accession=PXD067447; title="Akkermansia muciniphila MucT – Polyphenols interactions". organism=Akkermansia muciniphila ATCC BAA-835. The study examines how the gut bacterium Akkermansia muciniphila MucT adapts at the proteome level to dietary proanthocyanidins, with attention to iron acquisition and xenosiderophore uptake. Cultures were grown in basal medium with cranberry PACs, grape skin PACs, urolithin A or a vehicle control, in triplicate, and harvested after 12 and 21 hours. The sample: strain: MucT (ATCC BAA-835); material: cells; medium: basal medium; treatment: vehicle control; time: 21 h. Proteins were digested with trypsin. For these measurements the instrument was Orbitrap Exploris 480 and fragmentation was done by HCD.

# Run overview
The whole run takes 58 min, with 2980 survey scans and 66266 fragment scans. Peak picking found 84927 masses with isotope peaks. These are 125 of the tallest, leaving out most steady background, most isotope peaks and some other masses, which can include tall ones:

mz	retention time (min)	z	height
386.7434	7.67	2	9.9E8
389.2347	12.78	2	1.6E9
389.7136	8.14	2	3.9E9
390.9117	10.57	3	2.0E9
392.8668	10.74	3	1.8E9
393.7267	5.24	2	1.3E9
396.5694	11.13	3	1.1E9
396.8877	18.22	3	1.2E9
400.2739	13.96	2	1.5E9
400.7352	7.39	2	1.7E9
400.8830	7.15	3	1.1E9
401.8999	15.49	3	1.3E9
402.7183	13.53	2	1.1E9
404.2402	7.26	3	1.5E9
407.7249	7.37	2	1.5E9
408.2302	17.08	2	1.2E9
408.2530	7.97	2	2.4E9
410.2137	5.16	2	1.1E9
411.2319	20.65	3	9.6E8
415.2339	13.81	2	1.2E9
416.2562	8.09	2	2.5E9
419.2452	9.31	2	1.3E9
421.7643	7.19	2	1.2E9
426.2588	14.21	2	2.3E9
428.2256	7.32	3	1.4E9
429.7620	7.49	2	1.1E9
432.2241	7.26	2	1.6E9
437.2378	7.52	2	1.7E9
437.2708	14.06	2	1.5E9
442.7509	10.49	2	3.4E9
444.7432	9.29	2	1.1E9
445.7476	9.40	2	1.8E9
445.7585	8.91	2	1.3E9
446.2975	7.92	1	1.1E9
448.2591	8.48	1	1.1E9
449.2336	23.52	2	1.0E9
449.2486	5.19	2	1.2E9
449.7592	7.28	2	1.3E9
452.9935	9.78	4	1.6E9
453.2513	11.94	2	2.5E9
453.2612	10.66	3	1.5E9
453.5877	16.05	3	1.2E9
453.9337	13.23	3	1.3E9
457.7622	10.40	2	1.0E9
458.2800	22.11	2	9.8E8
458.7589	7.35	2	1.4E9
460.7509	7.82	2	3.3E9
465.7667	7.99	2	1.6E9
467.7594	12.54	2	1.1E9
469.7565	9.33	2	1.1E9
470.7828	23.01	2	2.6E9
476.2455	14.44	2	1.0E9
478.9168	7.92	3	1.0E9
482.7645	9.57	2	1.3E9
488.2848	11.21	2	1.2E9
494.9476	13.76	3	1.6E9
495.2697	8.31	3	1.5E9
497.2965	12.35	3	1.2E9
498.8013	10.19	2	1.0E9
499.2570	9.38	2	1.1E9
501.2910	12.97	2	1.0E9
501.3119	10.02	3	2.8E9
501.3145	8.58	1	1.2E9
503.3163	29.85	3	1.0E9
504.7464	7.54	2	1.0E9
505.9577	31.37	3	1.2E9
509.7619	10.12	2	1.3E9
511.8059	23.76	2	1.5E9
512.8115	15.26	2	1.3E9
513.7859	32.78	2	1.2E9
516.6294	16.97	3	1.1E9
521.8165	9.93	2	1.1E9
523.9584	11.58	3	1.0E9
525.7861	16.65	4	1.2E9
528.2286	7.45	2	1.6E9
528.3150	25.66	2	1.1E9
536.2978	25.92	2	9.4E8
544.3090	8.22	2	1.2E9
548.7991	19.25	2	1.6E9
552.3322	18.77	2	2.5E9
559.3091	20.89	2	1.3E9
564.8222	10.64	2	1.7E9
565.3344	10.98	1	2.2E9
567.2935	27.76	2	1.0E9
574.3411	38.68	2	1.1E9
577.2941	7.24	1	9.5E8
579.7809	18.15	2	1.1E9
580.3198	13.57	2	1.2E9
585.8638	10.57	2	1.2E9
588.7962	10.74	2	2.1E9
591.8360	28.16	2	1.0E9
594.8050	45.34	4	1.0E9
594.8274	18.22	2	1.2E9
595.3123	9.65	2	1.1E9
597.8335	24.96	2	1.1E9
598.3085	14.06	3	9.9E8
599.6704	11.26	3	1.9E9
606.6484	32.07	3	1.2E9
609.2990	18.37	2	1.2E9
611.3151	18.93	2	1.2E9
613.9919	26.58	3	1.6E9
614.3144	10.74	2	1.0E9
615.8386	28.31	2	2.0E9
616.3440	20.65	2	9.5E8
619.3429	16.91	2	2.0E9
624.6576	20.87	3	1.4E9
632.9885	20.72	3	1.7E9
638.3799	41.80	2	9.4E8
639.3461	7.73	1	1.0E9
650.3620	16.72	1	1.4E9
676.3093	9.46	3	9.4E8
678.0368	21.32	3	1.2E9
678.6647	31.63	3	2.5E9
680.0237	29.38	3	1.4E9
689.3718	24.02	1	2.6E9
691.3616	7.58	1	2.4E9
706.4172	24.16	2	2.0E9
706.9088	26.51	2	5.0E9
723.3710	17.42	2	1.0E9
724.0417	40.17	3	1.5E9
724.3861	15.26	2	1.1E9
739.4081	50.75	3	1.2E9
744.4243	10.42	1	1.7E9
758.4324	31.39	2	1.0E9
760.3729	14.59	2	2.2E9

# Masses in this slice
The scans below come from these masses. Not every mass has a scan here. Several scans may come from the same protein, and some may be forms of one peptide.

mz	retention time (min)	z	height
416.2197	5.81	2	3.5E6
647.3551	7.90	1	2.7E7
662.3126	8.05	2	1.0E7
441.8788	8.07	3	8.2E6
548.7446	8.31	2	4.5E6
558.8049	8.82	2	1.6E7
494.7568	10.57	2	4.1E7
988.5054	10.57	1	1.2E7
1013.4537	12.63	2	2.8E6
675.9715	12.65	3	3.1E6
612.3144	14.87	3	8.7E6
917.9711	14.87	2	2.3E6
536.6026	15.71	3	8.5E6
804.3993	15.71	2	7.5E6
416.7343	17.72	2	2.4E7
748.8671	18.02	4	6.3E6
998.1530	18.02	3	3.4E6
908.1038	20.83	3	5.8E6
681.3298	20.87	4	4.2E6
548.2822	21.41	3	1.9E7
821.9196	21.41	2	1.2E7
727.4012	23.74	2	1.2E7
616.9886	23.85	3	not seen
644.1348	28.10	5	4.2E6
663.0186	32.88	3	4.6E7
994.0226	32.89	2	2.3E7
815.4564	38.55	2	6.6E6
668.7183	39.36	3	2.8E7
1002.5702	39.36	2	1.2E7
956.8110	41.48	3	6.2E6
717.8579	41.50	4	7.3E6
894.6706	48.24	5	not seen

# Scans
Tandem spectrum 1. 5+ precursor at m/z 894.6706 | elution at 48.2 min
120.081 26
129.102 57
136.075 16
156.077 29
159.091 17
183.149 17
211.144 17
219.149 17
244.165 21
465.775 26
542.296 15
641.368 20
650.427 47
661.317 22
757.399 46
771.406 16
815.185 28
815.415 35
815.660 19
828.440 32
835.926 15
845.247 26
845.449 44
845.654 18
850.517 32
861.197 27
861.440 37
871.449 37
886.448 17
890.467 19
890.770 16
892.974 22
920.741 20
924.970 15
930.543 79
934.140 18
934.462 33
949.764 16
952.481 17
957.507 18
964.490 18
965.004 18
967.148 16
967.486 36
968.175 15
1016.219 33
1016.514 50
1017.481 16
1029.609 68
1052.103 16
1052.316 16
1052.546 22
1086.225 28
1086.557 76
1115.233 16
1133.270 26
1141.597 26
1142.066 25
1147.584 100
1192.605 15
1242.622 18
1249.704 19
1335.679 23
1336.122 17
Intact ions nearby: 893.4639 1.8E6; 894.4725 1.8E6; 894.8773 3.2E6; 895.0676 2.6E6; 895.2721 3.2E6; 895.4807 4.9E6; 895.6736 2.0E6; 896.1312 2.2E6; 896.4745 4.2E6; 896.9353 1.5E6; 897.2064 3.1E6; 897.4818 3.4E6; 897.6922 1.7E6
Peaks accounted for: Imm-F 120.081 | Imm-W 159.091 | a2 219.149 | b9^2+ 465.775 | int PSPLF 542.296 | int PSPLFV 641.368 | y6 757.399 | y13^2+ 771.406 | y7 828.440 | y14^2+ 835.926 | y38^5+ 845.449 | y38^5+ iso1 845.654 | y15^2+ 871.449 | b9 930.543 | y24^3+ 934.140 | y16^2+ 964.490 | y25^3+ 967.148 | y25^3+ iso1 967.486 | b10 1029.609 | y28^3+ 1086.225 | y28^3+ iso1 1086.557 | y29^3+ 1115.233 | y30^3+ 1147.584 | y21^2+ 1242.622
Best candidate: VFKVQISGAVPSPLFVMGKTTPEQWAEQLENTKAPWGEIR (prob. 90%)
Source protein: Peptidase M60 domain-containing protein (Amuc_1514, B2ULE8)

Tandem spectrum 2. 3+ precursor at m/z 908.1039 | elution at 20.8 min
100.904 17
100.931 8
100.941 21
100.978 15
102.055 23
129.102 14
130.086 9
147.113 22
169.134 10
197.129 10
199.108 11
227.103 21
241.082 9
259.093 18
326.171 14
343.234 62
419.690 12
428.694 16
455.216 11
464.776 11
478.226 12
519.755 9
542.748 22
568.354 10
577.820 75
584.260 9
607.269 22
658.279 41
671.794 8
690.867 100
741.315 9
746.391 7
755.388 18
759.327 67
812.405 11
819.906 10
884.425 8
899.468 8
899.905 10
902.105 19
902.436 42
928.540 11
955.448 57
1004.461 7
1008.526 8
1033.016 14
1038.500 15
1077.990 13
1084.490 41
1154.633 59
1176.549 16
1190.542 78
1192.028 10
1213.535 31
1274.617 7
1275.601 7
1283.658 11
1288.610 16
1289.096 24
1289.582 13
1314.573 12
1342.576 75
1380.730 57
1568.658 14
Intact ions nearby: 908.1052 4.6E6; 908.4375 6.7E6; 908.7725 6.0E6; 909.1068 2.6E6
Peaks accounted for: Imm-E 102.055 | y1-18 129.102 | y1-17 130.086 | y1 147.113 | int PV-28 169.134 | int PV 197.129 | int TP 199.108 | int EP 227.103 | int EE-18 241.082 | int EE 259.093 | int PVE 326.171 | y3 343.234 | b7-18^2+ 419.690 | b7^2+ 428.694 | int PVEE 455.216 | y8^2+ 464.776 | b8^2+ 478.226 | b9^2+ 542.748 | y10^2+ 577.820 | int PVEEE 584.260 | b10^2+ 607.269 | b5 658.279 | b11^2+ 671.794 | y12^2+ 690.867 | b6-18 741.315 | y13-18^2+ 746.391 | y13^2+ 755.388 | b6 759.327 | y14^2+ 819.906 | y15^2+ 884.425 | parent-18^3+ 902.105 | parent-17^3+ 902.436 | y8 928.540 | b8 955.448 | y18^2+ 1033.016 | b18^2+ 1077.990 | b9 1084.490 | y10 1154.633 | b20^2+ 1190.542 | b10 1213.535 | b22^2+ 1288.610 | a11 1314.573 | b11 1342.576 | y12 1380.730 | b13 1568.658
Best candidate: RQEEDTPVEEEPEPEGRFPQPVK (prob. 99%)
Source protein: Peptidase M60 domain-containing protein (Amuc_1514, B2ULE8)

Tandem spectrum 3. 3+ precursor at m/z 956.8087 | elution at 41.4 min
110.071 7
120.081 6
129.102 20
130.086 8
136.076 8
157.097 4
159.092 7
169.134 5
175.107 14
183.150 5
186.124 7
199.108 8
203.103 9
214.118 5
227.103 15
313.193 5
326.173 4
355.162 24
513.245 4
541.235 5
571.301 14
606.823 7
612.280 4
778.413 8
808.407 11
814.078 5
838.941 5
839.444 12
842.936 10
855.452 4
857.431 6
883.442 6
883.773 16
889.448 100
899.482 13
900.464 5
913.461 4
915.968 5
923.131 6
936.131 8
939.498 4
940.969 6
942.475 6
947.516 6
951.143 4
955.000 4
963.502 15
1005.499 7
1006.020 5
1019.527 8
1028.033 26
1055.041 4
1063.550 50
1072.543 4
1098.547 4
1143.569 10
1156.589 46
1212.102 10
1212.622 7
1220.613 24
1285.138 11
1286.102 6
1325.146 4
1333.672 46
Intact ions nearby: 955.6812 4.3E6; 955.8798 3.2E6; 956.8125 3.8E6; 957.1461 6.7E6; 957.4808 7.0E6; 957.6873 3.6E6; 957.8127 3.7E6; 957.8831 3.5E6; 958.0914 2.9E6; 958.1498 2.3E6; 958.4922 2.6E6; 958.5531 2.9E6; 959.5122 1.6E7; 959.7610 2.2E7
Peaks accounted for: Imm-W 159.092 | a2 175.107 | int TP 199.108 | b2 203.103 | int PE 227.103 | int PEQ 355.162 | y9^2+ 571.301 | y10^2+ 606.823 | int PEQWA 612.280 | y13^2+ 778.413 | y14^2+ 842.936 | y22^3+ 889.448 | y15^2+ 899.482 | y23^3+ 923.131 | parent-17^3+ 951.143 | y16-17^2+ 955.000 | y16^2+ 963.502 | y17-17^2+ 1019.527 | y17^2+ 1028.033 | y18-17^2+ 1055.041 | y18^2+ 1063.550 | y19^2+ 1156.589 | y20-17^2+ 1212.102 | y10 1212.622 | y20^2+ 1220.613 | y21^2+ 1285.138 | y22-17^2+ 1325.146 | y22^2+ 1333.672
Best candidate: TTPEQWAEQLENTKAPWGEIRMPR (prob. 99%)
Source protein: Peptidase M60 domain-containing protein (Amuc_1514, B2ULE8)

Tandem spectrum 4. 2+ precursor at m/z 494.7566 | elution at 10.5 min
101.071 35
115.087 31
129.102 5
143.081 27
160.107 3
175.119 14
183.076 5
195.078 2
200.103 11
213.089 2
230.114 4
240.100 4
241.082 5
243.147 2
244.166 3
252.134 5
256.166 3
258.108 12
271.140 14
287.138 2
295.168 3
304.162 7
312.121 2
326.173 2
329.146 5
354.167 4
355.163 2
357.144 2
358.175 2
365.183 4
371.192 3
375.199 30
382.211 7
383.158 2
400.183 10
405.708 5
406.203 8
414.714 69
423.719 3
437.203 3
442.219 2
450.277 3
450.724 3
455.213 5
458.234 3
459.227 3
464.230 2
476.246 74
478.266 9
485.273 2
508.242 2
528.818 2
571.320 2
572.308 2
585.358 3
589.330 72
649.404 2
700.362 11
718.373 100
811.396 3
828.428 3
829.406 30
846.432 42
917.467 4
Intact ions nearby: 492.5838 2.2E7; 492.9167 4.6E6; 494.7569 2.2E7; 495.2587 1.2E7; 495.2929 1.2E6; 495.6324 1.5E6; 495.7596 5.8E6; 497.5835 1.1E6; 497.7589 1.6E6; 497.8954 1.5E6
Peaks accounted for: Imm-Q 101.071 | a2 115.087 | b2 143.081 | y1 175.119 | int AQ 200.103 | y4-17^2+ 230.114 | int QE-18 240.100 | a3 243.147 | int QE 258.108 | b3 271.140 | y2-17 287.138 | y5^2+ 295.168 | y2 304.162 | int AQE 329.146 | y3-17 358.175 | int QEL 371.192 | y3 375.199 | b4-17 383.158 | b4 400.183 | y7-18^2+ 414.714 | y7^2+ 423.719 | y8-17^2+ 450.724 | y4-18 458.234 | y4 476.246 | y5-18 571.320 | y5-17 572.308 | y5 589.330 | y6-18 700.362 | y6 718.373 | y7-18 828.428 | y7-17 829.406 | y7 846.432 | y8 917.467
Best candidate: AAQELTAER (prob. 99%)
Source protein: Peptidase M60 domain-containing protein (Amuc_1514, B2ULE8)

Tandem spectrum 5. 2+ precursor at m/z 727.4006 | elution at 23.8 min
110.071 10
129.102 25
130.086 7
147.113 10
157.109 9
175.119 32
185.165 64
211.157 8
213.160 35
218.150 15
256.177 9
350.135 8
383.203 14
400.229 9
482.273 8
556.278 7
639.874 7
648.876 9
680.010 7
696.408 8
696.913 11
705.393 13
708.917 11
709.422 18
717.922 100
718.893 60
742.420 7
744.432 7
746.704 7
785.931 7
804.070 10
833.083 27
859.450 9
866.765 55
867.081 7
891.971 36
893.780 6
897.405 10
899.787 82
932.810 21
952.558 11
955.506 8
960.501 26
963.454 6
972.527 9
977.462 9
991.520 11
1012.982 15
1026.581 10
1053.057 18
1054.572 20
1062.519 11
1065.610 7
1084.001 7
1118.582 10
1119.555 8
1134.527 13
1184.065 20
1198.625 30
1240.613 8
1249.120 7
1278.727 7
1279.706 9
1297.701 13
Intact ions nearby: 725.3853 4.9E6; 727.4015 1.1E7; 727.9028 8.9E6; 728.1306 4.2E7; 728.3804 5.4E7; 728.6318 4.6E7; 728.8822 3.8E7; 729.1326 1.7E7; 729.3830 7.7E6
Peaks accounted for: y1-18 157.109 | y1 175.119 | b2 256.177 | y4-17 383.203 | y4 400.229 | b4 482.273 | b6 696.408 | parent-17^2+ 718.893 | y8 859.450 | b8 955.506 | y9 972.527 | a9 1026.581 | b9 1054.572 | y11 1198.625 | b12 1279.706 | y12 1297.701
Best candidate: RVPEITMQVPAGR (prob. 99%)
Source protein: Peptidase M60 domain-containing protein (Amuc_1514, B2ULE8)

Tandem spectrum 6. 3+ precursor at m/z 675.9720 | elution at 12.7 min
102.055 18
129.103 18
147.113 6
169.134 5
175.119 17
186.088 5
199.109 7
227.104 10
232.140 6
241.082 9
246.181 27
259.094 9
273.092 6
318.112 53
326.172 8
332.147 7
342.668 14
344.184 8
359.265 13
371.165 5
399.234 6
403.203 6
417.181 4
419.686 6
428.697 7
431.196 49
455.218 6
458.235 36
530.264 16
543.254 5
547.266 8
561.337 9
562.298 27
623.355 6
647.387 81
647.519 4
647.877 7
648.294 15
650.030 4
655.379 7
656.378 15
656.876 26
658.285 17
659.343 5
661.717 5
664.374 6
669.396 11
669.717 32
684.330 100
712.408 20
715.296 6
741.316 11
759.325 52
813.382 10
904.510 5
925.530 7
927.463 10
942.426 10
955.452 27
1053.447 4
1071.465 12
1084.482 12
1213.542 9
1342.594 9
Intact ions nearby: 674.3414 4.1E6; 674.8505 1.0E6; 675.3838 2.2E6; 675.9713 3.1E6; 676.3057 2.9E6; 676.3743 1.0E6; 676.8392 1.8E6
Compared with scan 2, the neutral mass is about 696.40 Da lighter. The peaks in common include that scan's b5, b6, b7^2+, b8, b9, b10 and b11. Shifted by that mass, divided by the ion's charge: scan 2's y8 to 232.140 (y2 here), y10 to 458.235 (y4 here), y12 to 684.330 (y6 here), y12^2+ to 342.668 (y6^2+ here).
Peaks accounted for: Imm-E 102.055 | y1 175.119 | y2 232.140 | int PVE 326.172 | y6^2+ 342.668 | b6-18^2+ 371.165 | b7-18^2+ 419.686 | b7^2+ 428.697 | int PVEE 455.218 | y4 458.235 | b4 543.254 | b5 658.285 | y6 684.330 | b6-18 741.316 | b6 759.325 | y7 813.382 | a8 927.463 | y8 942.426 | b8 955.452 | y9-18 1053.447 | y9 1071.465 | b9 1084.482 | b10 1213.542 | b11 1342.594
Best candidate: RQEEDTPVEEEPEPEGR (prob. 99%)
Source protein: Peptidase M60 domain-containing protein (Amuc_1514, B2ULE8)

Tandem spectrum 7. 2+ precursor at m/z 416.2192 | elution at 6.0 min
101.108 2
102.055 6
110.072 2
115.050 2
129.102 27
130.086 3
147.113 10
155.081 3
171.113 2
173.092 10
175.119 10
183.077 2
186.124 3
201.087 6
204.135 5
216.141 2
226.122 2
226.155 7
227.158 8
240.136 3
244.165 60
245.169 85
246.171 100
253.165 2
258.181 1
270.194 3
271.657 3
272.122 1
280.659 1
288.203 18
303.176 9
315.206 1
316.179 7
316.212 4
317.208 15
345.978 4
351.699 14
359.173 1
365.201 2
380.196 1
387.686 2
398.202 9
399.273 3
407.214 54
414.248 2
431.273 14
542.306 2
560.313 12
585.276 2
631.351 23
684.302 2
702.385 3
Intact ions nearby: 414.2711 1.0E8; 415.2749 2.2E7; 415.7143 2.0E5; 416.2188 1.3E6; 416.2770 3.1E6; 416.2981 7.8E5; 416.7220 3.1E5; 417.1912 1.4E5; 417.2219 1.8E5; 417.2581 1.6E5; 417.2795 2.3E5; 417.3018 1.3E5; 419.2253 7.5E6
Peaks accounted for: Imm-K 101.108 | a1 102.055 | a2 173.092 | y1 175.119 | b2-18 183.077 | b2 201.087 | y4-18^2+ 271.657 | b3 272.122 | y4^2+ 280.659 | y2 303.176 | y5^2+ 316.179 | y6^2+ 351.699 | parent-18^2+ 407.214 | y3-17 414.248 | y3 431.273 | y4-18 542.306 | y4 560.313 | y5 631.351 | y6 702.385
Best candidate: EAAEKQR (prob. 99%)
Source protein: Peptidase M60 domain-containing protein (Amuc_1514, B2ULE8)

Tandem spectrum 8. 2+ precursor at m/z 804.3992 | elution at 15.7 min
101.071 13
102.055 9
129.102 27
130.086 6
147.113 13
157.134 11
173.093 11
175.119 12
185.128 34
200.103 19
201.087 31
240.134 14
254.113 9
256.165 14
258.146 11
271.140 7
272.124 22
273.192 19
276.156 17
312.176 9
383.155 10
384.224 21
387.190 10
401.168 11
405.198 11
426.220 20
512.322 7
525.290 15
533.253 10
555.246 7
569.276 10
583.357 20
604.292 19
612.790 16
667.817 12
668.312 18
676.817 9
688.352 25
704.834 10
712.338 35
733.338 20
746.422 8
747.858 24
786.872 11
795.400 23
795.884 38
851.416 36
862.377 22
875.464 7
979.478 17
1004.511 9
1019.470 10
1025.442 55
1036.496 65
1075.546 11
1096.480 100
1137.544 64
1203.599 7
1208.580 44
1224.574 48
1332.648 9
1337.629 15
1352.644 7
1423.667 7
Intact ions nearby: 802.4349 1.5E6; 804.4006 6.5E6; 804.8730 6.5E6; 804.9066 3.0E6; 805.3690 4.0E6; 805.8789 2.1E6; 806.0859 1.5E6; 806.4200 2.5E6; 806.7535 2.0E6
Peaks accounted for: Imm-Q 101.071 | Imm-E 102.055 | y1-18 129.102 | y1-17 130.086 | y1 147.113 | a2 157.134 | b2 185.128 | int AQ 200.103 | b3 256.165 | y2-18 258.146 | int AAQ 271.140 | y2 276.156 | b4 384.224 | y3-18 387.190 | y3 405.198 | b5 512.322 | y4 533.253 | b6 583.357 | y5 604.292 | y10^2+ 612.790 | y11-18^2+ 667.817 | y11-17^2+ 668.312 | y11^2+ 676.817 | y12^2+ 712.338 | y6 733.338 | b7 746.422 | y13^2+ 747.858 | parent-18^2+ 795.400 | parent-17^2+ 795.884 | y7 862.377 | b8 875.464 | b9 1004.511 | y8 1025.442 | b10 1075.546 | y9 1096.480 | b11 1203.599 | y10 1224.574 | b12 1332.648 | y11 1352.644 | y12 1423.667
Best candidate: LAAQKAYEEAQEEK (prob. 99%)
Source protein: Peptidase M60 domain-containing protein (Amuc_1514, B2ULE8)
Likely interfering peptide: EAAEATGQYYVNHR (2+, m/z 804.87): y1 175.119 | b2 201.087 | b3 272.124 | y2 312.176 | b4 401.168 | y3 426.220 | y4 525.290 | y5 688.352 | y6 851.416 | y7 979.478 | y8 1036.496 | y9 1137.544 | y10 1208.580 | y11 1337.629

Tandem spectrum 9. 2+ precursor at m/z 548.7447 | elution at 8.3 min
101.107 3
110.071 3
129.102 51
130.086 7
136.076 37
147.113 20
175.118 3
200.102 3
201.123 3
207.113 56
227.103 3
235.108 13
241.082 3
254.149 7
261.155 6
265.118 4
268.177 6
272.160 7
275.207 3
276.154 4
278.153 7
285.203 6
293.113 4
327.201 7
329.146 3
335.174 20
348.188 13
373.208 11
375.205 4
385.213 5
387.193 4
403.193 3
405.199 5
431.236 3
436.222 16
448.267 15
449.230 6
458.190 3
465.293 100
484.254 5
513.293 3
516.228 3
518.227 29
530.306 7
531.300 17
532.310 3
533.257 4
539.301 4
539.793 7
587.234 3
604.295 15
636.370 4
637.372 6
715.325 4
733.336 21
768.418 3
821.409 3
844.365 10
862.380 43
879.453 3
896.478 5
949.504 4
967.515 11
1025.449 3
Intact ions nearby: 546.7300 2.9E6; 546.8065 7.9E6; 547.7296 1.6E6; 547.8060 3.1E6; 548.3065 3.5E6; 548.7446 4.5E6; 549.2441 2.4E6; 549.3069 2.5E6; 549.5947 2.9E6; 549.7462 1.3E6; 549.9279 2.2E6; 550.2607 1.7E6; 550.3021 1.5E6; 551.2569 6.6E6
Compared with scan 8, this peptide measures about 511.31 Da lighter. Recurring here: scan 8's y1, y2, y3, y4, y5, y6, y7 and y8. Moved by the same mass: that scan's b7 to 235.108 (b2 here).
Peaks accounted for: Imm-K 101.107 | y1-18 129.102 | y1-17 130.086 | Imm-Y 136.076 | y1 147.113 | a2 207.113 | b2 235.108 | y2 276.154 | int EAQ 329.146 | y3 405.199 | int EEAQ 458.190 | y4-17 516.228 | y4 533.257 | y5 604.295 | y6-18 715.325 | y6 733.336 | y7-18 844.365 | y7 862.380 | y8 1025.449
Best candidate: AYEEAQEEK (prob. 99%)
Source protein: Peptidase M60 domain-containing protein (Amuc_1514, B2ULE8)

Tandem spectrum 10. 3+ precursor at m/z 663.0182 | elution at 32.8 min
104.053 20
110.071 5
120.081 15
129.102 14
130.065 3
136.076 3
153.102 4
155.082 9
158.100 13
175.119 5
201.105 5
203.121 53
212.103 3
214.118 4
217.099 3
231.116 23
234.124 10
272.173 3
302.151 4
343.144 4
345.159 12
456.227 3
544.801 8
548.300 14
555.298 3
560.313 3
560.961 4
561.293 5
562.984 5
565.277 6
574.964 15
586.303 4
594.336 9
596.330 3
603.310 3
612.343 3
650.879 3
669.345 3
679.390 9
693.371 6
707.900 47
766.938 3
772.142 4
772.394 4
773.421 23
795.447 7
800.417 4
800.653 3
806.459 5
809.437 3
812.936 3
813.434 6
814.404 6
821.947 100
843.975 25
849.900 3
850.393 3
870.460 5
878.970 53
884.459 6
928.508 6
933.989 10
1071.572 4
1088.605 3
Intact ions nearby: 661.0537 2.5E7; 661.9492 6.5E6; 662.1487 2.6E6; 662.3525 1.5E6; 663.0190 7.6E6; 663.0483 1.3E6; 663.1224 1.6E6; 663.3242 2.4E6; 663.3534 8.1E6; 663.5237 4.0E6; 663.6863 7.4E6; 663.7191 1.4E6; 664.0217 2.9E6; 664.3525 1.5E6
Peaks accounted for: Imm-M 104.053 | Imm-Y 136.076 | y1 175.119 | a2 203.121 | int NP 212.103 | int VN 214.118 | b2 231.116 | y2 272.173 | int NPM 343.144 | b3 345.159 | int PMGGL 456.227 | y9^2+ 544.801 | y15^3+ 548.300 | int PMGGLV 555.298 | y10^2+ 594.336 | y5-17 596.330 | y11^2+ 650.879 | y12^2+ 679.390 | y13^2+ 707.900 | y14^2+ 773.421 | y7-17 809.437 | y15-17^2+ 813.434 | y15^2+ 821.947 | y16-17^2+ 870.460 | y16^2+ 878.970 | y17^2+ 928.508 | y9-17 1071.572 | y9 1088.605
Best candidate: MVNPMGGLVYVNVGQRPR (prob. 99%)
Source protein: Peptidase M60 domain-containing protein (Amuc_1514, B2ULE8)

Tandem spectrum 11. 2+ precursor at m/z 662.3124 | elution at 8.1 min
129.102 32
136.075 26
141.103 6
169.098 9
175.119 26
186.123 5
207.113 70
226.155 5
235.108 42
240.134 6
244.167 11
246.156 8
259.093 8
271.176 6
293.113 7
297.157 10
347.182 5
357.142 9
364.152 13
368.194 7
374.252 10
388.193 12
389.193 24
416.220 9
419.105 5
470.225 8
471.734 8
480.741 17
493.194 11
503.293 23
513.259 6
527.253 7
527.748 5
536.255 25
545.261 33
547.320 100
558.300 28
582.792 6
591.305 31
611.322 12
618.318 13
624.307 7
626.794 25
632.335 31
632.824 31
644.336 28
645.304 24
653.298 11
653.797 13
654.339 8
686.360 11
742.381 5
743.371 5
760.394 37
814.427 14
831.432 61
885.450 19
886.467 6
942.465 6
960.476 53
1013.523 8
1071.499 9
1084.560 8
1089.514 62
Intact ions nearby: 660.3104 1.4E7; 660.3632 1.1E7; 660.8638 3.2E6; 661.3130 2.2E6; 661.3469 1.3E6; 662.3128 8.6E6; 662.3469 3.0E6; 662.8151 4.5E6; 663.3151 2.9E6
Relative to scan 9, this peptide measures about 227.14 Da heavier. Shared peaks include that scan's b2. Shifted by that mass: scan 9's y1 to 374.252 (y3 here), y2 to 503.293 (y4 here), y3 to 632.335 (y5 here), y4 to 760.394 (y6 here), y5 to 831.432 (y7 here).
Peaks accounted for: Imm-Y 136.075 | y1 175.119 | a2 207.113 | b2 235.108 | y2 246.156 | int EE 259.093 | int YE 293.113 | b3 364.152 | y3 374.252 | y7^2+ 416.220 | y8-18^2+ 471.734 | y8^2+ 480.741 | b4 493.194 | y4 503.293 | y9-18^2+ 536.255 | y9^2+ 545.261 | y10^2+ 626.794 | y5 632.335 | parent-17^2+ 653.797 | y6-18 742.381 | y6-17 743.371 | y6 760.394 | y7 831.432 | y8-18 942.465 | y8 960.476 | y9-18 1071.499 | y9 1089.514
Best candidate: AYEEAQEEKAR (prob. 99%)
Source protein: Peptidase M60 domain-containing protein (Amuc_1514, B2ULE8)

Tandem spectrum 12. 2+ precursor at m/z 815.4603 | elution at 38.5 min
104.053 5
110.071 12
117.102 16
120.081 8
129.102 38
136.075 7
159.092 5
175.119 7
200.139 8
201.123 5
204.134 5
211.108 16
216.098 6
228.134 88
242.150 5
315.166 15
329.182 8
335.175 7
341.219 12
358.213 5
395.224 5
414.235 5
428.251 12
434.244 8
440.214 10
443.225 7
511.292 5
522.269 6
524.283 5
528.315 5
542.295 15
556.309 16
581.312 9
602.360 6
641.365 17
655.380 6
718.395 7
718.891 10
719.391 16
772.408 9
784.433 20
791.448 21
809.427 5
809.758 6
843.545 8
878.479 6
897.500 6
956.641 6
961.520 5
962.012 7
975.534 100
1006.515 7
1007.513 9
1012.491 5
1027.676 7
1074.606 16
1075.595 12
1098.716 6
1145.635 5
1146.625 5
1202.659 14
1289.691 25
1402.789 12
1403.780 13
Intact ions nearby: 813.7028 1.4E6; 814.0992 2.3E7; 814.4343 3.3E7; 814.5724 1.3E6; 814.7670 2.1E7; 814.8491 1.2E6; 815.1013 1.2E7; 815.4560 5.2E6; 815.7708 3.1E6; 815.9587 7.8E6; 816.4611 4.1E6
Peaks accounted for: Imm-M 104.053 | Imm-F 120.081 | y1-18 129.102 | a2 200.139 | int IS 201.123 | y2 204.134 | b2-17 211.108 | int SGA 216.098 | b2 228.134 | int QI 242.150 | int SGAV 315.166 | int QIS 329.182 | y3 335.175 | b3 341.219 | int PLF 358.213 | b4 428.251 | y4 434.244 | a6 528.315 | int PSPLF 542.295 | b6 556.309 | y5 581.312 | int PSPLFV 641.365 | b7 655.380 | y7 791.448 | y8 878.479 | y9 975.534 | y10 1074.606 | y11 1145.635 | y12 1202.659 | y13 1289.691 | y14 1402.789
Best candidate: VQISGAVPSPLFVMGK (prob. 99%)
Source protein: Peptidase M60 domain-containing protein (Amuc_1514, B2ULE8)

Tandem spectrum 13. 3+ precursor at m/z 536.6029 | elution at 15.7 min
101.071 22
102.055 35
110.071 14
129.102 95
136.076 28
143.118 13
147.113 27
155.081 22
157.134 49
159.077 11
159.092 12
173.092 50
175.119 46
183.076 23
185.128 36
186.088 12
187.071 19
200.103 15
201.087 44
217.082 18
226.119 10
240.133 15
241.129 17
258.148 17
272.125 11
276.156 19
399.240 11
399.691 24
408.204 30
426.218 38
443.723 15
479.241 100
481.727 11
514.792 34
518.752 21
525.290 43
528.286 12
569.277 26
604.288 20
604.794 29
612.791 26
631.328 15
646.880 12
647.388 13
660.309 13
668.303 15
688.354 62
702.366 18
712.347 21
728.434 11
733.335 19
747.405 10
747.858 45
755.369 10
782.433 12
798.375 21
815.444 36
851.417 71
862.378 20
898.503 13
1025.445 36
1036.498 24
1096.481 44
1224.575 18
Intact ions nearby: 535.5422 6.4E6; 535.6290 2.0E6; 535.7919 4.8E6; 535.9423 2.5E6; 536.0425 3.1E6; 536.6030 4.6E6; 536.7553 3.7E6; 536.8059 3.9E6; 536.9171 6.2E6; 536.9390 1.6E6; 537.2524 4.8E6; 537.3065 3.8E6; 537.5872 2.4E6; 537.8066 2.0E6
The same neutral mass as scan 8, in a different charge state and at about the same time. Shared peaks include scan 8's y5, y6, y7, y8, y9, y10, y10^2+ and y13^2+.
Peaks accounted for: Imm-Q 101.071 | Imm-E 102.055 | y1-18 129.102 | Imm-Y 136.076 | y1 147.113 | a2 157.134 | b2 185.128 | y2-18 258.148 | y2 276.156 | y5 604.288 | y10^2+ 612.791 | y11-17^2+ 668.303 | y6 733.335 | y13^2+ 747.858 | y7 862.378 | y8 1025.445 | y9 1096.481 | y10 1224.575
Best candidate: LAAQKAYEEAQEEK (prob. 99%)
Source protein: Peptidase M60 domain-containing protein (Amuc_1514, B2ULE8)
Likely interfering peptide: EAAEATGQYYVNHR (3+, m/z 536.92): y1 175.119 | b2 201.087 | b3 272.125 | y3 426.218 | y4 525.290 | y5 688.354 | y6 851.417 | y8 1036.498

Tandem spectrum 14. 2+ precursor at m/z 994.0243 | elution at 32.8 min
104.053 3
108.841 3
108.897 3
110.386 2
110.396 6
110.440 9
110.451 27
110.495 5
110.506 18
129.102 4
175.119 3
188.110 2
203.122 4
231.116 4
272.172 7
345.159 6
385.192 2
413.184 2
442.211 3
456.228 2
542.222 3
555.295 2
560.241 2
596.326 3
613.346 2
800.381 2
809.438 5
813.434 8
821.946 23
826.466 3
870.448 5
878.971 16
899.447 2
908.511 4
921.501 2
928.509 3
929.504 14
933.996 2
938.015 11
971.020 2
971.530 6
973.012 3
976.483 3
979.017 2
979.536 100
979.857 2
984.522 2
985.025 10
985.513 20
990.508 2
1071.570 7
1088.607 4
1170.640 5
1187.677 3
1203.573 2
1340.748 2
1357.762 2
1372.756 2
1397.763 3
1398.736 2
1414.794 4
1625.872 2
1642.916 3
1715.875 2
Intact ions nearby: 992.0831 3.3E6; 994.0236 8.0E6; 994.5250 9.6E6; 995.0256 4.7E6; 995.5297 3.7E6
The same neutral mass as scan 10, at another charge and at about the same time. The peaks in common include that scan's b2, b3, y1, y2, y9, y15^2+, y16^2+ and y17^2+.
Peaks accounted for: Imm-M 104.053 | y1 175.119 | a2 203.122 | b2 231.116 | y2 272.172 | b3 345.159 | b4 442.211 | int PMGGL 456.228 | int PMGGLV 555.295 | y5-17 596.326 | y5 613.346 | b8 800.381 | y7-17 809.438 | y15-17^2+ 813.434 | y15^2+ 821.946 | y7 826.466 | y16-17^2+ 870.448 | y16^2+ 878.971 | b9 899.447 | y8-17 908.511 | y17^2+ 928.509 | parent-18^2+ 985.025 | parent-17^2+ 985.513 | y9-17 1071.570 | y9 1088.607 | y10-17 1170.640 | y10 1187.677 | y12-17 1340.748 | y12 1357.762 | y13-17 1397.763 | y13 1414.794 | y15-17 1625.872 | b16 1715.875
Best candidate: MVNPMGGLVYVNVGQRPR (prob. 99%)
Source protein: Peptidase M60 domain-containing protein (Amuc_1514, B2ULE8)

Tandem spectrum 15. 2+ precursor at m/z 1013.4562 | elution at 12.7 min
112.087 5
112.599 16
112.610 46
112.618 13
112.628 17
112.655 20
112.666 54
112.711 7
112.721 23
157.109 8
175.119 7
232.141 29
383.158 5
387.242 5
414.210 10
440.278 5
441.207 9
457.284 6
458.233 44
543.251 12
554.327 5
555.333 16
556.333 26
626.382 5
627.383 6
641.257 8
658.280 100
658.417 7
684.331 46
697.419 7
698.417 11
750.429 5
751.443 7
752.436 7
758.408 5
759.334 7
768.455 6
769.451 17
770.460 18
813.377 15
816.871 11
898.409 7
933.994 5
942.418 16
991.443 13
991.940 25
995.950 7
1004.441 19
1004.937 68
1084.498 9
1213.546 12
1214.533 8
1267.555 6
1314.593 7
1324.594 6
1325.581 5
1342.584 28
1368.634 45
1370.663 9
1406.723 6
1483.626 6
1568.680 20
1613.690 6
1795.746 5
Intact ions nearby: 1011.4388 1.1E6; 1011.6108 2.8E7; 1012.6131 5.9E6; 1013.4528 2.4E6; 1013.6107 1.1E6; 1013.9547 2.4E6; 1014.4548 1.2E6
Same neutral mass as scan 6, at another charge and at about the same time. Shared peaks include that scan's b10, b11, y1, y2, y4, y6, y7 and y8.
Peaks accounted for: Imm-R-17 112.087 | y1-18 157.109 | y1 175.119 | y2 232.141 | b3 414.210 | y4-17 441.207 | y4 458.233 | b4 543.251 | b5-17 641.257 | b5 658.280 | y6 684.331 | b6 759.334 | y7 813.377 | y8 942.418 | parent-18^2+ 1004.441 | parent-17^2+ 1004.937 | b9 1084.498 | b10 1213.546 | y11 1267.555 | b11 1342.584 | y12 1368.634 | y13 1483.626 | b13 1568.680
Best candidate: RQEEDTPVEEEPEPEGR (prob. 99%)
Source protein: Peptidase M60 domain-containing protein (Amuc_1514, B2ULE8)

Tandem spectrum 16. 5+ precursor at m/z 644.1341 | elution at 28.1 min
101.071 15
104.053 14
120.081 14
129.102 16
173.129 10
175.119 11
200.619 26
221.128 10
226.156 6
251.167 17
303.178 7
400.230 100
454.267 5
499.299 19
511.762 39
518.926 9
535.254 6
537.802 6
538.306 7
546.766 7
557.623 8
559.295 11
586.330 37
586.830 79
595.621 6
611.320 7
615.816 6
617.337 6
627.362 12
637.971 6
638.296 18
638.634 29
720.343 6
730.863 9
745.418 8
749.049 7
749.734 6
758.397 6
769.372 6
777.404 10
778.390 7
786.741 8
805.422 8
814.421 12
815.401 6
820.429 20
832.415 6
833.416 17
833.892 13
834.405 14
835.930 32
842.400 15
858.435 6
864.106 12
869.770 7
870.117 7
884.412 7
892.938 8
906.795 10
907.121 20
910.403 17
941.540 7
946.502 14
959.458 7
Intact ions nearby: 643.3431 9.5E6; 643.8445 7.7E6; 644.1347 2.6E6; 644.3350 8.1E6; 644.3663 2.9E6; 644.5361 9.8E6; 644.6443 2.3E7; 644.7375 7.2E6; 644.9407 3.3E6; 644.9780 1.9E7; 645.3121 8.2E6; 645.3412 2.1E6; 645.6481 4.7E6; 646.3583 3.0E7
Peaks accounted for: Imm-Q 101.071 | Imm-M 104.053 | y1 175.119 | y4^2+ 200.619 | y3 303.178 | y4 400.230 | y5 499.299 | b10^2+ 546.766 | y6 627.362 | b19^3+ 749.049 | y7 758.397 | b20^3+ 786.741 | b21^3+ 820.429 | b22^3+ 864.106 | b23^3+ 906.795
Best candidate: IGCHTDSLHKLDEWKRVPEITMQVPAGR (prob. 90%)
Source protein: Peptidase M60 domain-containing protein (Amuc_1514, B2ULE8)

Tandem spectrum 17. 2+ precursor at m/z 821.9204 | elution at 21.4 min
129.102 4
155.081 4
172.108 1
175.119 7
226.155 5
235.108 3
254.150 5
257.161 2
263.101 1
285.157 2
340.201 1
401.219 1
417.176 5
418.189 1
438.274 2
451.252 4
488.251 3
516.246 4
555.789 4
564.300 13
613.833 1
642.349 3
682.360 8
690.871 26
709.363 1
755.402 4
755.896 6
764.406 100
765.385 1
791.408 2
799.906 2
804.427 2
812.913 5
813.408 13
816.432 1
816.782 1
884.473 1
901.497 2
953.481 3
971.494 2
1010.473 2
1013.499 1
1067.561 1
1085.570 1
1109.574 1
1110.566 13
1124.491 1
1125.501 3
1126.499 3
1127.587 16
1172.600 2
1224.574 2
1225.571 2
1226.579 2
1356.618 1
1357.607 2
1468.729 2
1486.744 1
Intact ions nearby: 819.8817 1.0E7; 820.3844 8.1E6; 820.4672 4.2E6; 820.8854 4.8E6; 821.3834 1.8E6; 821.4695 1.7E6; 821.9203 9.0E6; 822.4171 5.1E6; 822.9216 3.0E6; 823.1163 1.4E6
Peaks accounted for: int PG 155.081 | y1 175.119 | a2 235.108 | int PGV 254.150 | b2 263.101 | int FPGV 401.219 | b4 417.176 | y8^2+ 451.252 | a5 488.251 | b5 516.246 | y10-17^2+ 555.789 | y10^2+ 564.300 | y11^2+ 613.833 | y12^2+ 642.349 | y13-17^2+ 682.360 | y13^2+ 690.871 | y14-18^2+ 755.402 | y14-17^2+ 755.896 | y14^2+ 764.406 | parent-18^2+ 812.913 | parent-17^2+ 813.408 | y8-17 884.473 | y8 901.497 | y10-18 1109.574 | y10-17 1110.566 | y10 1127.587 | b14 1468.729
Best candidate: DFPGVPENGAQTVRR (prob. 99%)
Source protein: Peptidase M60 domain-containing protein (Amuc_1514, B2ULE8)

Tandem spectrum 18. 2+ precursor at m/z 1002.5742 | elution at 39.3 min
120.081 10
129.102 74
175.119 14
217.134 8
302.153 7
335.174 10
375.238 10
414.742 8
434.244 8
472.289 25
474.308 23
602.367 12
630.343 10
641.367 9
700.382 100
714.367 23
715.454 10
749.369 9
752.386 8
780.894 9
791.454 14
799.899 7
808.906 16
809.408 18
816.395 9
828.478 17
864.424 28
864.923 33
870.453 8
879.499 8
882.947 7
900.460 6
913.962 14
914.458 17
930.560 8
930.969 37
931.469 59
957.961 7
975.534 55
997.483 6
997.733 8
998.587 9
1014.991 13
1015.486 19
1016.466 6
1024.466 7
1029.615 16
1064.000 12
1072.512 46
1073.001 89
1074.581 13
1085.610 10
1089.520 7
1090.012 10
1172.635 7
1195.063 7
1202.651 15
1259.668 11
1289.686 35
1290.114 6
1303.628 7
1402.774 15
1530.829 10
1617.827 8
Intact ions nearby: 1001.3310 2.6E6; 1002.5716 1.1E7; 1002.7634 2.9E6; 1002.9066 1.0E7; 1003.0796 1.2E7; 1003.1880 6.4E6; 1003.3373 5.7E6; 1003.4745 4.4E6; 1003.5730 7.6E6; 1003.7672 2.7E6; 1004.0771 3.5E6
Against scan 12, this peptide measures about 374.23 Da heavier. Recurring here: scan 12's y3, y4, y7, y9, y12, y13 and y14. Shifted by that mass: scan 12's b2 to 602.367 (b5 here), b3 to 715.454 (b6 here), b7 to 1029.615 (b10 here).
Peaks accounted for: Imm-F 120.081 | y1-18 129.102 | y3 335.174 | b3 375.238 | y4 434.244 | b4 474.308 | b5 602.367 | int PSPLFV 641.367 | b6 715.454 | y7 791.454 | y17^2+ 879.499 | y9 975.534 | b10 1029.615 | y12 1202.651 | y13 1289.686 | y14 1402.774 | y15 1530.829
Best candidate: VFKVQISGAVPSPLFVMGK (prob. 99%)
Source protein: Peptidase M60 domain-containing protein (Amuc_1514, B2ULE8)

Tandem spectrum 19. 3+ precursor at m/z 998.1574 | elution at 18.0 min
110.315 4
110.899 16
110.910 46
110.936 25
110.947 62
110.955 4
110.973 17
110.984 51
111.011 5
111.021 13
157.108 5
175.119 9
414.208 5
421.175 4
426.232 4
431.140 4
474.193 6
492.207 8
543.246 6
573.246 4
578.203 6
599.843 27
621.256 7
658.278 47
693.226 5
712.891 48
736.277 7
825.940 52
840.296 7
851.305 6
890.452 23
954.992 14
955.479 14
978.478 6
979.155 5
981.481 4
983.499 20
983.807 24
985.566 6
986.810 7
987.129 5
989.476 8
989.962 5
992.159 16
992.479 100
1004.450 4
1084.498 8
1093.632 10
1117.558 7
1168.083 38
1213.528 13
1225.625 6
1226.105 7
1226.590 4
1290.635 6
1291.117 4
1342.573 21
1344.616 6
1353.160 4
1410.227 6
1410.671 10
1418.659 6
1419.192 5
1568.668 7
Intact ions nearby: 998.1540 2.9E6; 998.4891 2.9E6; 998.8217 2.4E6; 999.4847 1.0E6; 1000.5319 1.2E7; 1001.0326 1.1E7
Against scan 2, this peptide measures about 270.16 Da heavier. The peaks in common include that scan's b5, b9, b10, b11 and b13. Shifted by that mass, divided by the ion's charge: scan 2's y8^2+ to 599.843 (y10^2+ here), y10^2+ to 712.891 (y12^2+ here), y12^2+ to 825.940 (y14^2+ here), y13^2+ to 890.452 (y15^2+ here), y14^2+ to 954.992 (y16^2+ here).
Peaks accounted for: y1-18 157.108 | y1 175.119 | b3 414.208 | b4 543.246 | y10^2+ 599.843 | b5 658.278 | y12^2+ 712.891 | y14^2+ 825.940 | y15^2+ 890.452 | y16^2+ 954.992 | y8 985.566 | parent-18^3+ 992.159 | parent-17^3+ 992.479 | b17^2+ 1004.450 | b9 1084.498 | y19^2+ 1117.558 | y20^2+ 1168.083 | b10 1213.528 | b11 1342.573 | y24^2+ 1418.659 | b13 1568.668
Best candidate: RQEEDTPVEEEPEPEGRFPQPVKNR (prob. 99%)
Source protein: Peptidase M60 domain-containing protein (Amuc_1514, B2ULE8)

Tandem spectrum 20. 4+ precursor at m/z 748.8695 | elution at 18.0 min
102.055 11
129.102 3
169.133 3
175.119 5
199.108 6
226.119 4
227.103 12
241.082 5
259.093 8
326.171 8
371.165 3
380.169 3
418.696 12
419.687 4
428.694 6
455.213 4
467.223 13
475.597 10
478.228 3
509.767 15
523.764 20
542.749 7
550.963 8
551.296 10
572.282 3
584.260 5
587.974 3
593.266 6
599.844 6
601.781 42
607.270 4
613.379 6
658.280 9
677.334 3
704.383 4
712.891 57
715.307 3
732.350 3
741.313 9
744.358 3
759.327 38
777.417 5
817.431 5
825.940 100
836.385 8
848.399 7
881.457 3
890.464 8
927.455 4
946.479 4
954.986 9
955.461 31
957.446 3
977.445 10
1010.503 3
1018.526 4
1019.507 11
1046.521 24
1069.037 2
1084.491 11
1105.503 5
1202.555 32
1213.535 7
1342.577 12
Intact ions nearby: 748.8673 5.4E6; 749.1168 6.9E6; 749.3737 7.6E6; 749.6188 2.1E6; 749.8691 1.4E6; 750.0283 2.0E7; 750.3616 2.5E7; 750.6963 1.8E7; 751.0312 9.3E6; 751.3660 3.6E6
Same neutral mass as scan 19, at another charge and at about the same time. The peaks in common include that scan's b10, b11, y1, y10^2+, y12^2+, y14^2+, y15^2+ and y16^2+.
Peaks accounted for: Imm-E 102.055 | y1 175.119 | int TP 199.108 | int PQ 226.119 | int EP 227.103 | int EE-18 241.082 | int EE 259.093 | int PVE 326.171 | b6-18^2+ 371.165 | b6^2+ 380.169 | b7-18^2+ 419.687 | b7^2+ 428.694 | int PVEE 455.213 | y12^3+ 475.597 | b8^2+ 478.228 | b9^2+ 542.749 | y14^3+ 550.963 | y14^3+ iso1 551.296 | int PVEEE 584.260 | y10^2+ 599.844 | b10^2+ 607.270 | y5 613.379 | b5 658.280 | y12-17^2+ 704.383 | y12^2+ 712.891 | b6-18 741.313 | parent-18^4+ 744.358 | b6 759.327 | y13^2+ 777.417 | y14-17^2+ 817.431 | y14^2+ 825.940 | y15-18^2+ 881.457 | y15^2+ 890.464 | y16^2+ 954.986 | y17-18^2+ 1010.503 | y17^2+ 1019.507 | y18^2+ 1069.037 | b9 1084.491 | b10 1213.535 | b11 1342.577
Best candidate: RQEEDTPVEEEPEPEGRFPQPVKNR (prob. 99%)
Source protein: Peptidase M60 domain-containing protein (Amuc_1514, B2ULE8)

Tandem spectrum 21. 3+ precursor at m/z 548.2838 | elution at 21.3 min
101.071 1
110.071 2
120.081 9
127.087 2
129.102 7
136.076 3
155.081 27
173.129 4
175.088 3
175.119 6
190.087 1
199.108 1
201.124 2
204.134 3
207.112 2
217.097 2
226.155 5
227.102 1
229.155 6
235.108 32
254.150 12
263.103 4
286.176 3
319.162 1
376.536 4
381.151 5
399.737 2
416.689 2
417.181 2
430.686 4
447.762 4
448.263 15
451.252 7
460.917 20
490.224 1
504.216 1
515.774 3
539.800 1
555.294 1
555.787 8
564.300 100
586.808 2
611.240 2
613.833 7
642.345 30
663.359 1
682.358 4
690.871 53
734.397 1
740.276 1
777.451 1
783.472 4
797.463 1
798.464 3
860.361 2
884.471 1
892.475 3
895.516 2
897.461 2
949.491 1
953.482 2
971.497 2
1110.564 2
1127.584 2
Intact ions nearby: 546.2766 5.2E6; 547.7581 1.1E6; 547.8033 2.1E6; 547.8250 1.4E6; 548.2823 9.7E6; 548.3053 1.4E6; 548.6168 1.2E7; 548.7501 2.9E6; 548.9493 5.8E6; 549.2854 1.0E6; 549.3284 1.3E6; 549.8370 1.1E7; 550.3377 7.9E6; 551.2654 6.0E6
Same neutral mass as scan 17, at another charge and at about the same time. The peaks in common include scan 17's b4, y1, y8^2+, y10, y10^2+, y11^2+, y12^2+ and y13^2+.
Peaks accounted for: Imm-Q 101.071 | Imm-F 120.081 | int PG-28 127.087 | int PG 155.081 | int TV-28 173.129 | y1 175.119 | int PE-28 199.108 | int TV 201.124 | int PE 227.102 | a2 235.108 | int PGV 254.150 | b2 263.103 | b4 417.181 | y8^2+ 451.252 | y13^3+ 460.917 | y9^2+ 515.774 | y10-18^2+ 555.294 | y10-17^2+ 555.787 | y10^2+ 564.300 | y11^2+ 613.833 | y12^2+ 642.345 | y13-17^2+ 682.358 | y13^2+ 690.871 | y8-17 884.471 | y10-17 1110.564 | y10 1127.584
Best candidate: DFPGVPENGAQTVRR (prob. 99%)
Source protein: Peptidase M60 domain-containing protein (Amuc_1514, B2ULE8)

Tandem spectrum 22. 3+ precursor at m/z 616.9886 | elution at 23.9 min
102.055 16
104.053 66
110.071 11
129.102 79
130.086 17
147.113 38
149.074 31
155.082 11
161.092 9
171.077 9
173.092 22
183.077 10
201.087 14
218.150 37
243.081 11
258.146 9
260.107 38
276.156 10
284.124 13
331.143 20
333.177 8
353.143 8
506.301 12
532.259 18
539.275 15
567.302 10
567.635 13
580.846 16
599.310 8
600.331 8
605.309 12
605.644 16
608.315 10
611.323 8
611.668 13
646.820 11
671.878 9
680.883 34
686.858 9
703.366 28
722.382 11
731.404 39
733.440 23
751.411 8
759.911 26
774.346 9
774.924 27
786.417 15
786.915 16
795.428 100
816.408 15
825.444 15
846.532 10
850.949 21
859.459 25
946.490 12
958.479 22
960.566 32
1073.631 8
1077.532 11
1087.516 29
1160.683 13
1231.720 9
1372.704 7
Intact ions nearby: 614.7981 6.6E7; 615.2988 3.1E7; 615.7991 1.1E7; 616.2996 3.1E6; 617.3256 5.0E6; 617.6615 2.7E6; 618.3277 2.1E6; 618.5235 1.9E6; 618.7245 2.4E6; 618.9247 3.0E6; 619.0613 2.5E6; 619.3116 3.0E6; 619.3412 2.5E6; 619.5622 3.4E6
Peaks accounted for: Imm-E 102.055 | Imm-M 104.053 | y1-18 129.102 | y1-17 130.086 | y1 147.113 | y2 218.150 | b2-17 243.081 | int EK 258.146 | b2 260.107 | b3 331.143 | y3 333.177 | y10^2+ 646.820 | y11^2+ 703.366 | y12^2+ 759.911 | y13-18^2+ 786.417 | y13-17^2+ 786.915 | y13^2+ 795.428 | b13^2+ 816.408 | y14-17^2+ 850.949 | y14^2+ 859.459
Best candidate: MQALLEKCREWKDAK (prob. 99%)
Source protein: Peptidase M60 domain-containing protein (Amuc_1514, B2ULE8)

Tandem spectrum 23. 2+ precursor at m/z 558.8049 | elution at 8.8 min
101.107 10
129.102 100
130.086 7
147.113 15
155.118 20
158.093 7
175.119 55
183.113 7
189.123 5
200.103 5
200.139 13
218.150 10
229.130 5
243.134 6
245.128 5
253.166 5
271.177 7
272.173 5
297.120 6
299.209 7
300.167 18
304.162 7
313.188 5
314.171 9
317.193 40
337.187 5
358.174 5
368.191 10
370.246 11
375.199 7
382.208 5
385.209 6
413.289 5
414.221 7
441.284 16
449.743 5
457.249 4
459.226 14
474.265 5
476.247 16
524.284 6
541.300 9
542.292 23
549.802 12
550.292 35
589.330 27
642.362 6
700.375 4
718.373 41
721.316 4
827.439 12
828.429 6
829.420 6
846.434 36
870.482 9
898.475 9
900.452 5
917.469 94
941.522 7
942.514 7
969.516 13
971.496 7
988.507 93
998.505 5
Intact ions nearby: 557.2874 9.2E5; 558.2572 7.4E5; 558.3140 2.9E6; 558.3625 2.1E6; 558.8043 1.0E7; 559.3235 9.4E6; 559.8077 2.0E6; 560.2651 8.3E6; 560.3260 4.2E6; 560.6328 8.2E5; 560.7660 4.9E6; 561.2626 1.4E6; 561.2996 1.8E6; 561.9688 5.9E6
Relative to scan 4, this peptide measures about 128.10 Da heavier. Shared peaks include scan 4's y1, y2, y3, y4, y5, y6, y7 and y8. Shifted by that mass: scan 4's b2 to 271.177 (b3 here).
Peaks accounted for: a1 101.107 | y1-17 158.093 | y1 175.119 | b2-17 183.113 | int AQ 200.103 | b2 200.139 | int EL 243.134 | b3-18 253.166 | b3 271.177 | y2 304.162 | y3-17 358.174 | y3 375.199 | b4-17 382.208 | y4 476.247 | parent-18^2+ 549.802 | parent-17^2+ 550.292 | y5 589.330 | y6 718.373 | y7-18 828.429 | y7 846.434 | y8 917.469 | y9 988.507
Best candidate: KAAQELTAER (prob. 99%)
Source protein: Peptidase M60 domain-containing protein (Amuc_1514, B2ULE8)
Likely interfering peptide: SGERLVGQAAK (2+, m/z 558.31): y1 147.113 | y2 218.150 | y5 474.265 | b6 642.362 | b8 827.439 | b9 898.475 | b10 969.516

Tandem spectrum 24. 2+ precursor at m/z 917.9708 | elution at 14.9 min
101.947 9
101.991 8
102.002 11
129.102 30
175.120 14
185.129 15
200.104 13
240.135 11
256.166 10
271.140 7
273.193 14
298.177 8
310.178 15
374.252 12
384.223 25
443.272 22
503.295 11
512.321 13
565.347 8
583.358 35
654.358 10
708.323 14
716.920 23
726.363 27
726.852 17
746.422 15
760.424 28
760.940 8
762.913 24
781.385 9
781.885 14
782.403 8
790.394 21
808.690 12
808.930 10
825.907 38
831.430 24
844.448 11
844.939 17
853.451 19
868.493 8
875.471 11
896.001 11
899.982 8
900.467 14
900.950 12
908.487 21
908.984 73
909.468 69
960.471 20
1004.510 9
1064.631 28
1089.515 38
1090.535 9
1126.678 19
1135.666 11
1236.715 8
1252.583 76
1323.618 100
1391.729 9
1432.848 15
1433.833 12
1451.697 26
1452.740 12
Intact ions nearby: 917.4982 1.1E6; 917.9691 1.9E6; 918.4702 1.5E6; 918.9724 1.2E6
Relative to scan 13, this peptide measures about 227.14 Da heavier. The peaks in common include scan 13's b2. Shifted by that mass: that scan's y1 to 374.252 (y3 here), y2 to 503.295 (y4 here), y5 to 831.430 (y7 here), y6 to 960.471 (y8 here), y7 to 1089.515 (y9 here).
Peaks accounted for: y1 175.120 | b2 185.129 | int AQ 200.104 | b3 256.166 | int AAQ 271.140 | y3 374.252 | b4 384.223 | y4 503.295 | b5 512.321 | b6-18 565.347 | b6 583.358 | y12^2+ 726.363 | b7 746.422 | y13-18^2+ 781.385 | y13-17^2+ 781.885 | y13^2+ 790.394 | y14^2+ 825.907 | y7 831.430 | b8 875.471 | parent-17^2+ 909.468 | y8 960.471 | b9 1004.510 | y9 1089.515 | y10 1252.583 | y11 1323.618
Best candidate: LAAQKAYEEAQEEKAR (prob. 99%)
Source protein: Peptidase M60 domain-containing protein (Amuc_1514, B2ULE8)

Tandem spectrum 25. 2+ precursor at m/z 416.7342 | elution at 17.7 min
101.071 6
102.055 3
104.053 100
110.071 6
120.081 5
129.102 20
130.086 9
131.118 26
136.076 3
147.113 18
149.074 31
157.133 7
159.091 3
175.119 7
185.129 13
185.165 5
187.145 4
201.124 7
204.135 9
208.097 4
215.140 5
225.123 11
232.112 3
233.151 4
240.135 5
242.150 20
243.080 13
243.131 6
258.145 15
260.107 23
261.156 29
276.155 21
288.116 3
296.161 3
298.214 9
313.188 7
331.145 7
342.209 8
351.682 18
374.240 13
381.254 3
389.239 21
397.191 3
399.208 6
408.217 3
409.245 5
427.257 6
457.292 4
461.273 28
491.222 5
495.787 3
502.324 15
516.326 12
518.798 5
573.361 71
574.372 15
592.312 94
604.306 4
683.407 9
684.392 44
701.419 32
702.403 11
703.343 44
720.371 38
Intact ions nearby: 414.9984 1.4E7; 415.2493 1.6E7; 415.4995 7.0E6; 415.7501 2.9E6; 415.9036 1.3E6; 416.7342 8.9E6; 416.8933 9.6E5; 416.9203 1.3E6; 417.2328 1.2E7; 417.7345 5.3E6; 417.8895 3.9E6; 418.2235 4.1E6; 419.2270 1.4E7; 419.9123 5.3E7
Compared with scan 22, this peptide measures about 1016.49 Da lighter. Shared peaks include that scan's b2, b3 and y1.
Peaks accounted for: Imm-Q 101.071 | Imm-E 102.055 | Imm-M 104.053 | y1-18 129.102 | y1-17 130.086 | y1 147.113 | int AL-28 157.133 | int AL 185.129 | a2 232.112 | b2-17 243.080 | y2-18 258.145 | b2 260.107 | y2 276.155 | int ALL 298.214 | int QAL 313.188 | b3 331.145 | y6-18^2+ 342.209 | y3 389.239 | parent-17^2+ 408.217 | int ALLE 427.257 | y4 502.324 | y5 573.361 | y6-18 683.407 | y6-17 684.392 | y6 701.419
Best candidate: MQALLEK (prob. 99%)
Source protein: Peptidase M60 domain-containing protein (Amuc_1514, B2ULE8)

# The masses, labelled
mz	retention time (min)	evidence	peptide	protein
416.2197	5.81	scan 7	EAAEKQR	Peptidase M60 domain-containing protein (B2ULE8)
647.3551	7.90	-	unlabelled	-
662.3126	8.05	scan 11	AYEEAQEEKAR	Peptidase M60 domain-containing protein (B2ULE8)
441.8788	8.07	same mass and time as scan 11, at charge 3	AYEEAQEEKAR	Peptidase M60 domain-containing protein (B2ULE8)
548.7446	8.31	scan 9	AYEEAQEEK	Peptidase M60 domain-containing protein (B2ULE8)
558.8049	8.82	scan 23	KAAQELTAER	Peptidase M60 domain-containing protein (B2ULE8)
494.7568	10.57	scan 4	AAQELTAER	Peptidase M60 domain-containing protein (B2ULE8)
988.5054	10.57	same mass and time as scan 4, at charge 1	AAQELTAER	Peptidase M60 domain-containing protein (B2ULE8)
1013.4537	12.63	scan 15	RQEEDTPVEEEPEPEGR	Peptidase M60 domain-containing protein (B2ULE8)
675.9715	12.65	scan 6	RQEEDTPVEEEPEPEGR	Peptidase M60 domain-containing protein (B2ULE8)
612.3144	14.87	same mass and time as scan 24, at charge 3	LAAQKAYEEAQEEKAR	Peptidase M60 domain-containing protein (B2ULE8)
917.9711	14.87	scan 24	LAAQKAYEEAQEEKAR	Peptidase M60 domain-containing protein (B2ULE8)
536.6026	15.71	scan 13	LAAQKAYEEAQEEK	Peptidase M60 domain-containing protein (B2ULE8)
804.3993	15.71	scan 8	LAAQKAYEEAQEEK	Peptidase M60 domain-containing protein (B2ULE8)
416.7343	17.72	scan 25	MQALLEK	Peptidase M60 domain-containing protein (B2ULE8)
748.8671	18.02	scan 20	RQEEDTPVEEEPEPEGRFPQPVKNR	Peptidase M60 domain-containing protein (B2ULE8)
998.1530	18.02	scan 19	RQEEDTPVEEEPEPEGRFPQPVKNR	Peptidase M60 domain-containing protein (B2ULE8)
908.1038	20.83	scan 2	RQEEDTPVEEEPEPEGRFPQPVK	Peptidase M60 domain-containing protein (B2ULE8)
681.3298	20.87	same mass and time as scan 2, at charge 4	RQEEDTPVEEEPEPEGRFPQPVK	Peptidase M60 domain-containing protein (B2ULE8)
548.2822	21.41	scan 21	DFPGVPENGAQTVRR	Peptidase M60 domain-containing protein (B2ULE8)
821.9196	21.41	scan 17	DFPGVPENGAQTVRR	Peptidase M60 domain-containing protein (B2ULE8)
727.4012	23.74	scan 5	RVPEITMQVPAGR	Peptidase M60 domain-containing protein (B2ULE8)
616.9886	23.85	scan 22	MQALLEKCREWKDAK	Peptidase M60 domain-containing protein (B2ULE8)
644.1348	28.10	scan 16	IGCHTDSLHKLDEWKRVPEITMQVPAGR	Peptidase M60 domain-containing protein (B2ULE8)
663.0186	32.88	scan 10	MVNPMGGLVYVNVGQRPR	Peptidase M60 domain-containing protein (B2ULE8)
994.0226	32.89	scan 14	MVNPMGGLVYVNVGQRPR	Peptidase M60 domain-containing protein (B2ULE8)
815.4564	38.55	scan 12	VQISGAVPSPLFVMGK	Peptidase M60 domain-containing protein (B2ULE8)
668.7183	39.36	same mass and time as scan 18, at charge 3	VFKVQISGAVPSPLFVMGK	Peptidase M60 domain-containing protein (B2ULE8)
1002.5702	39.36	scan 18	VFKVQISGAVPSPLFVMGK	Peptidase M60 domain-containing protein (B2ULE8)
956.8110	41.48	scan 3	TTPEQWAEQLENTKAPWGEIRMPR	Peptidase M60 domain-containing protein (B2ULE8)
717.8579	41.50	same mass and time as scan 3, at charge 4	TTPEQWAEQLENTKAPWGEIRMPR	Peptidase M60 domain-containing protein (B2ULE8)
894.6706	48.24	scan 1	VFKVQISGAVPSPLFVMGKTTPEQWAEQLENTKAPWGEIR	Peptidase M60 domain-containing protein (B2ULE8)

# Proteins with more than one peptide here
- Scans 1, 2, 3, 4, 5, 6, 7, 8, 9, 10, 11, 12, 13, 14, 15, 16, 17, 18, 19, 20, 21, 22, 23, 24 and 25: 20 peptides of Peptidase M60 domain-containing protein (Amuc_1514, B2ULE8). These scans cover residues 56-65, 74-80, 96-111, 148-172, 228-242, 254-268, 309-336, 341-358 and 362-404 of its 660 residues.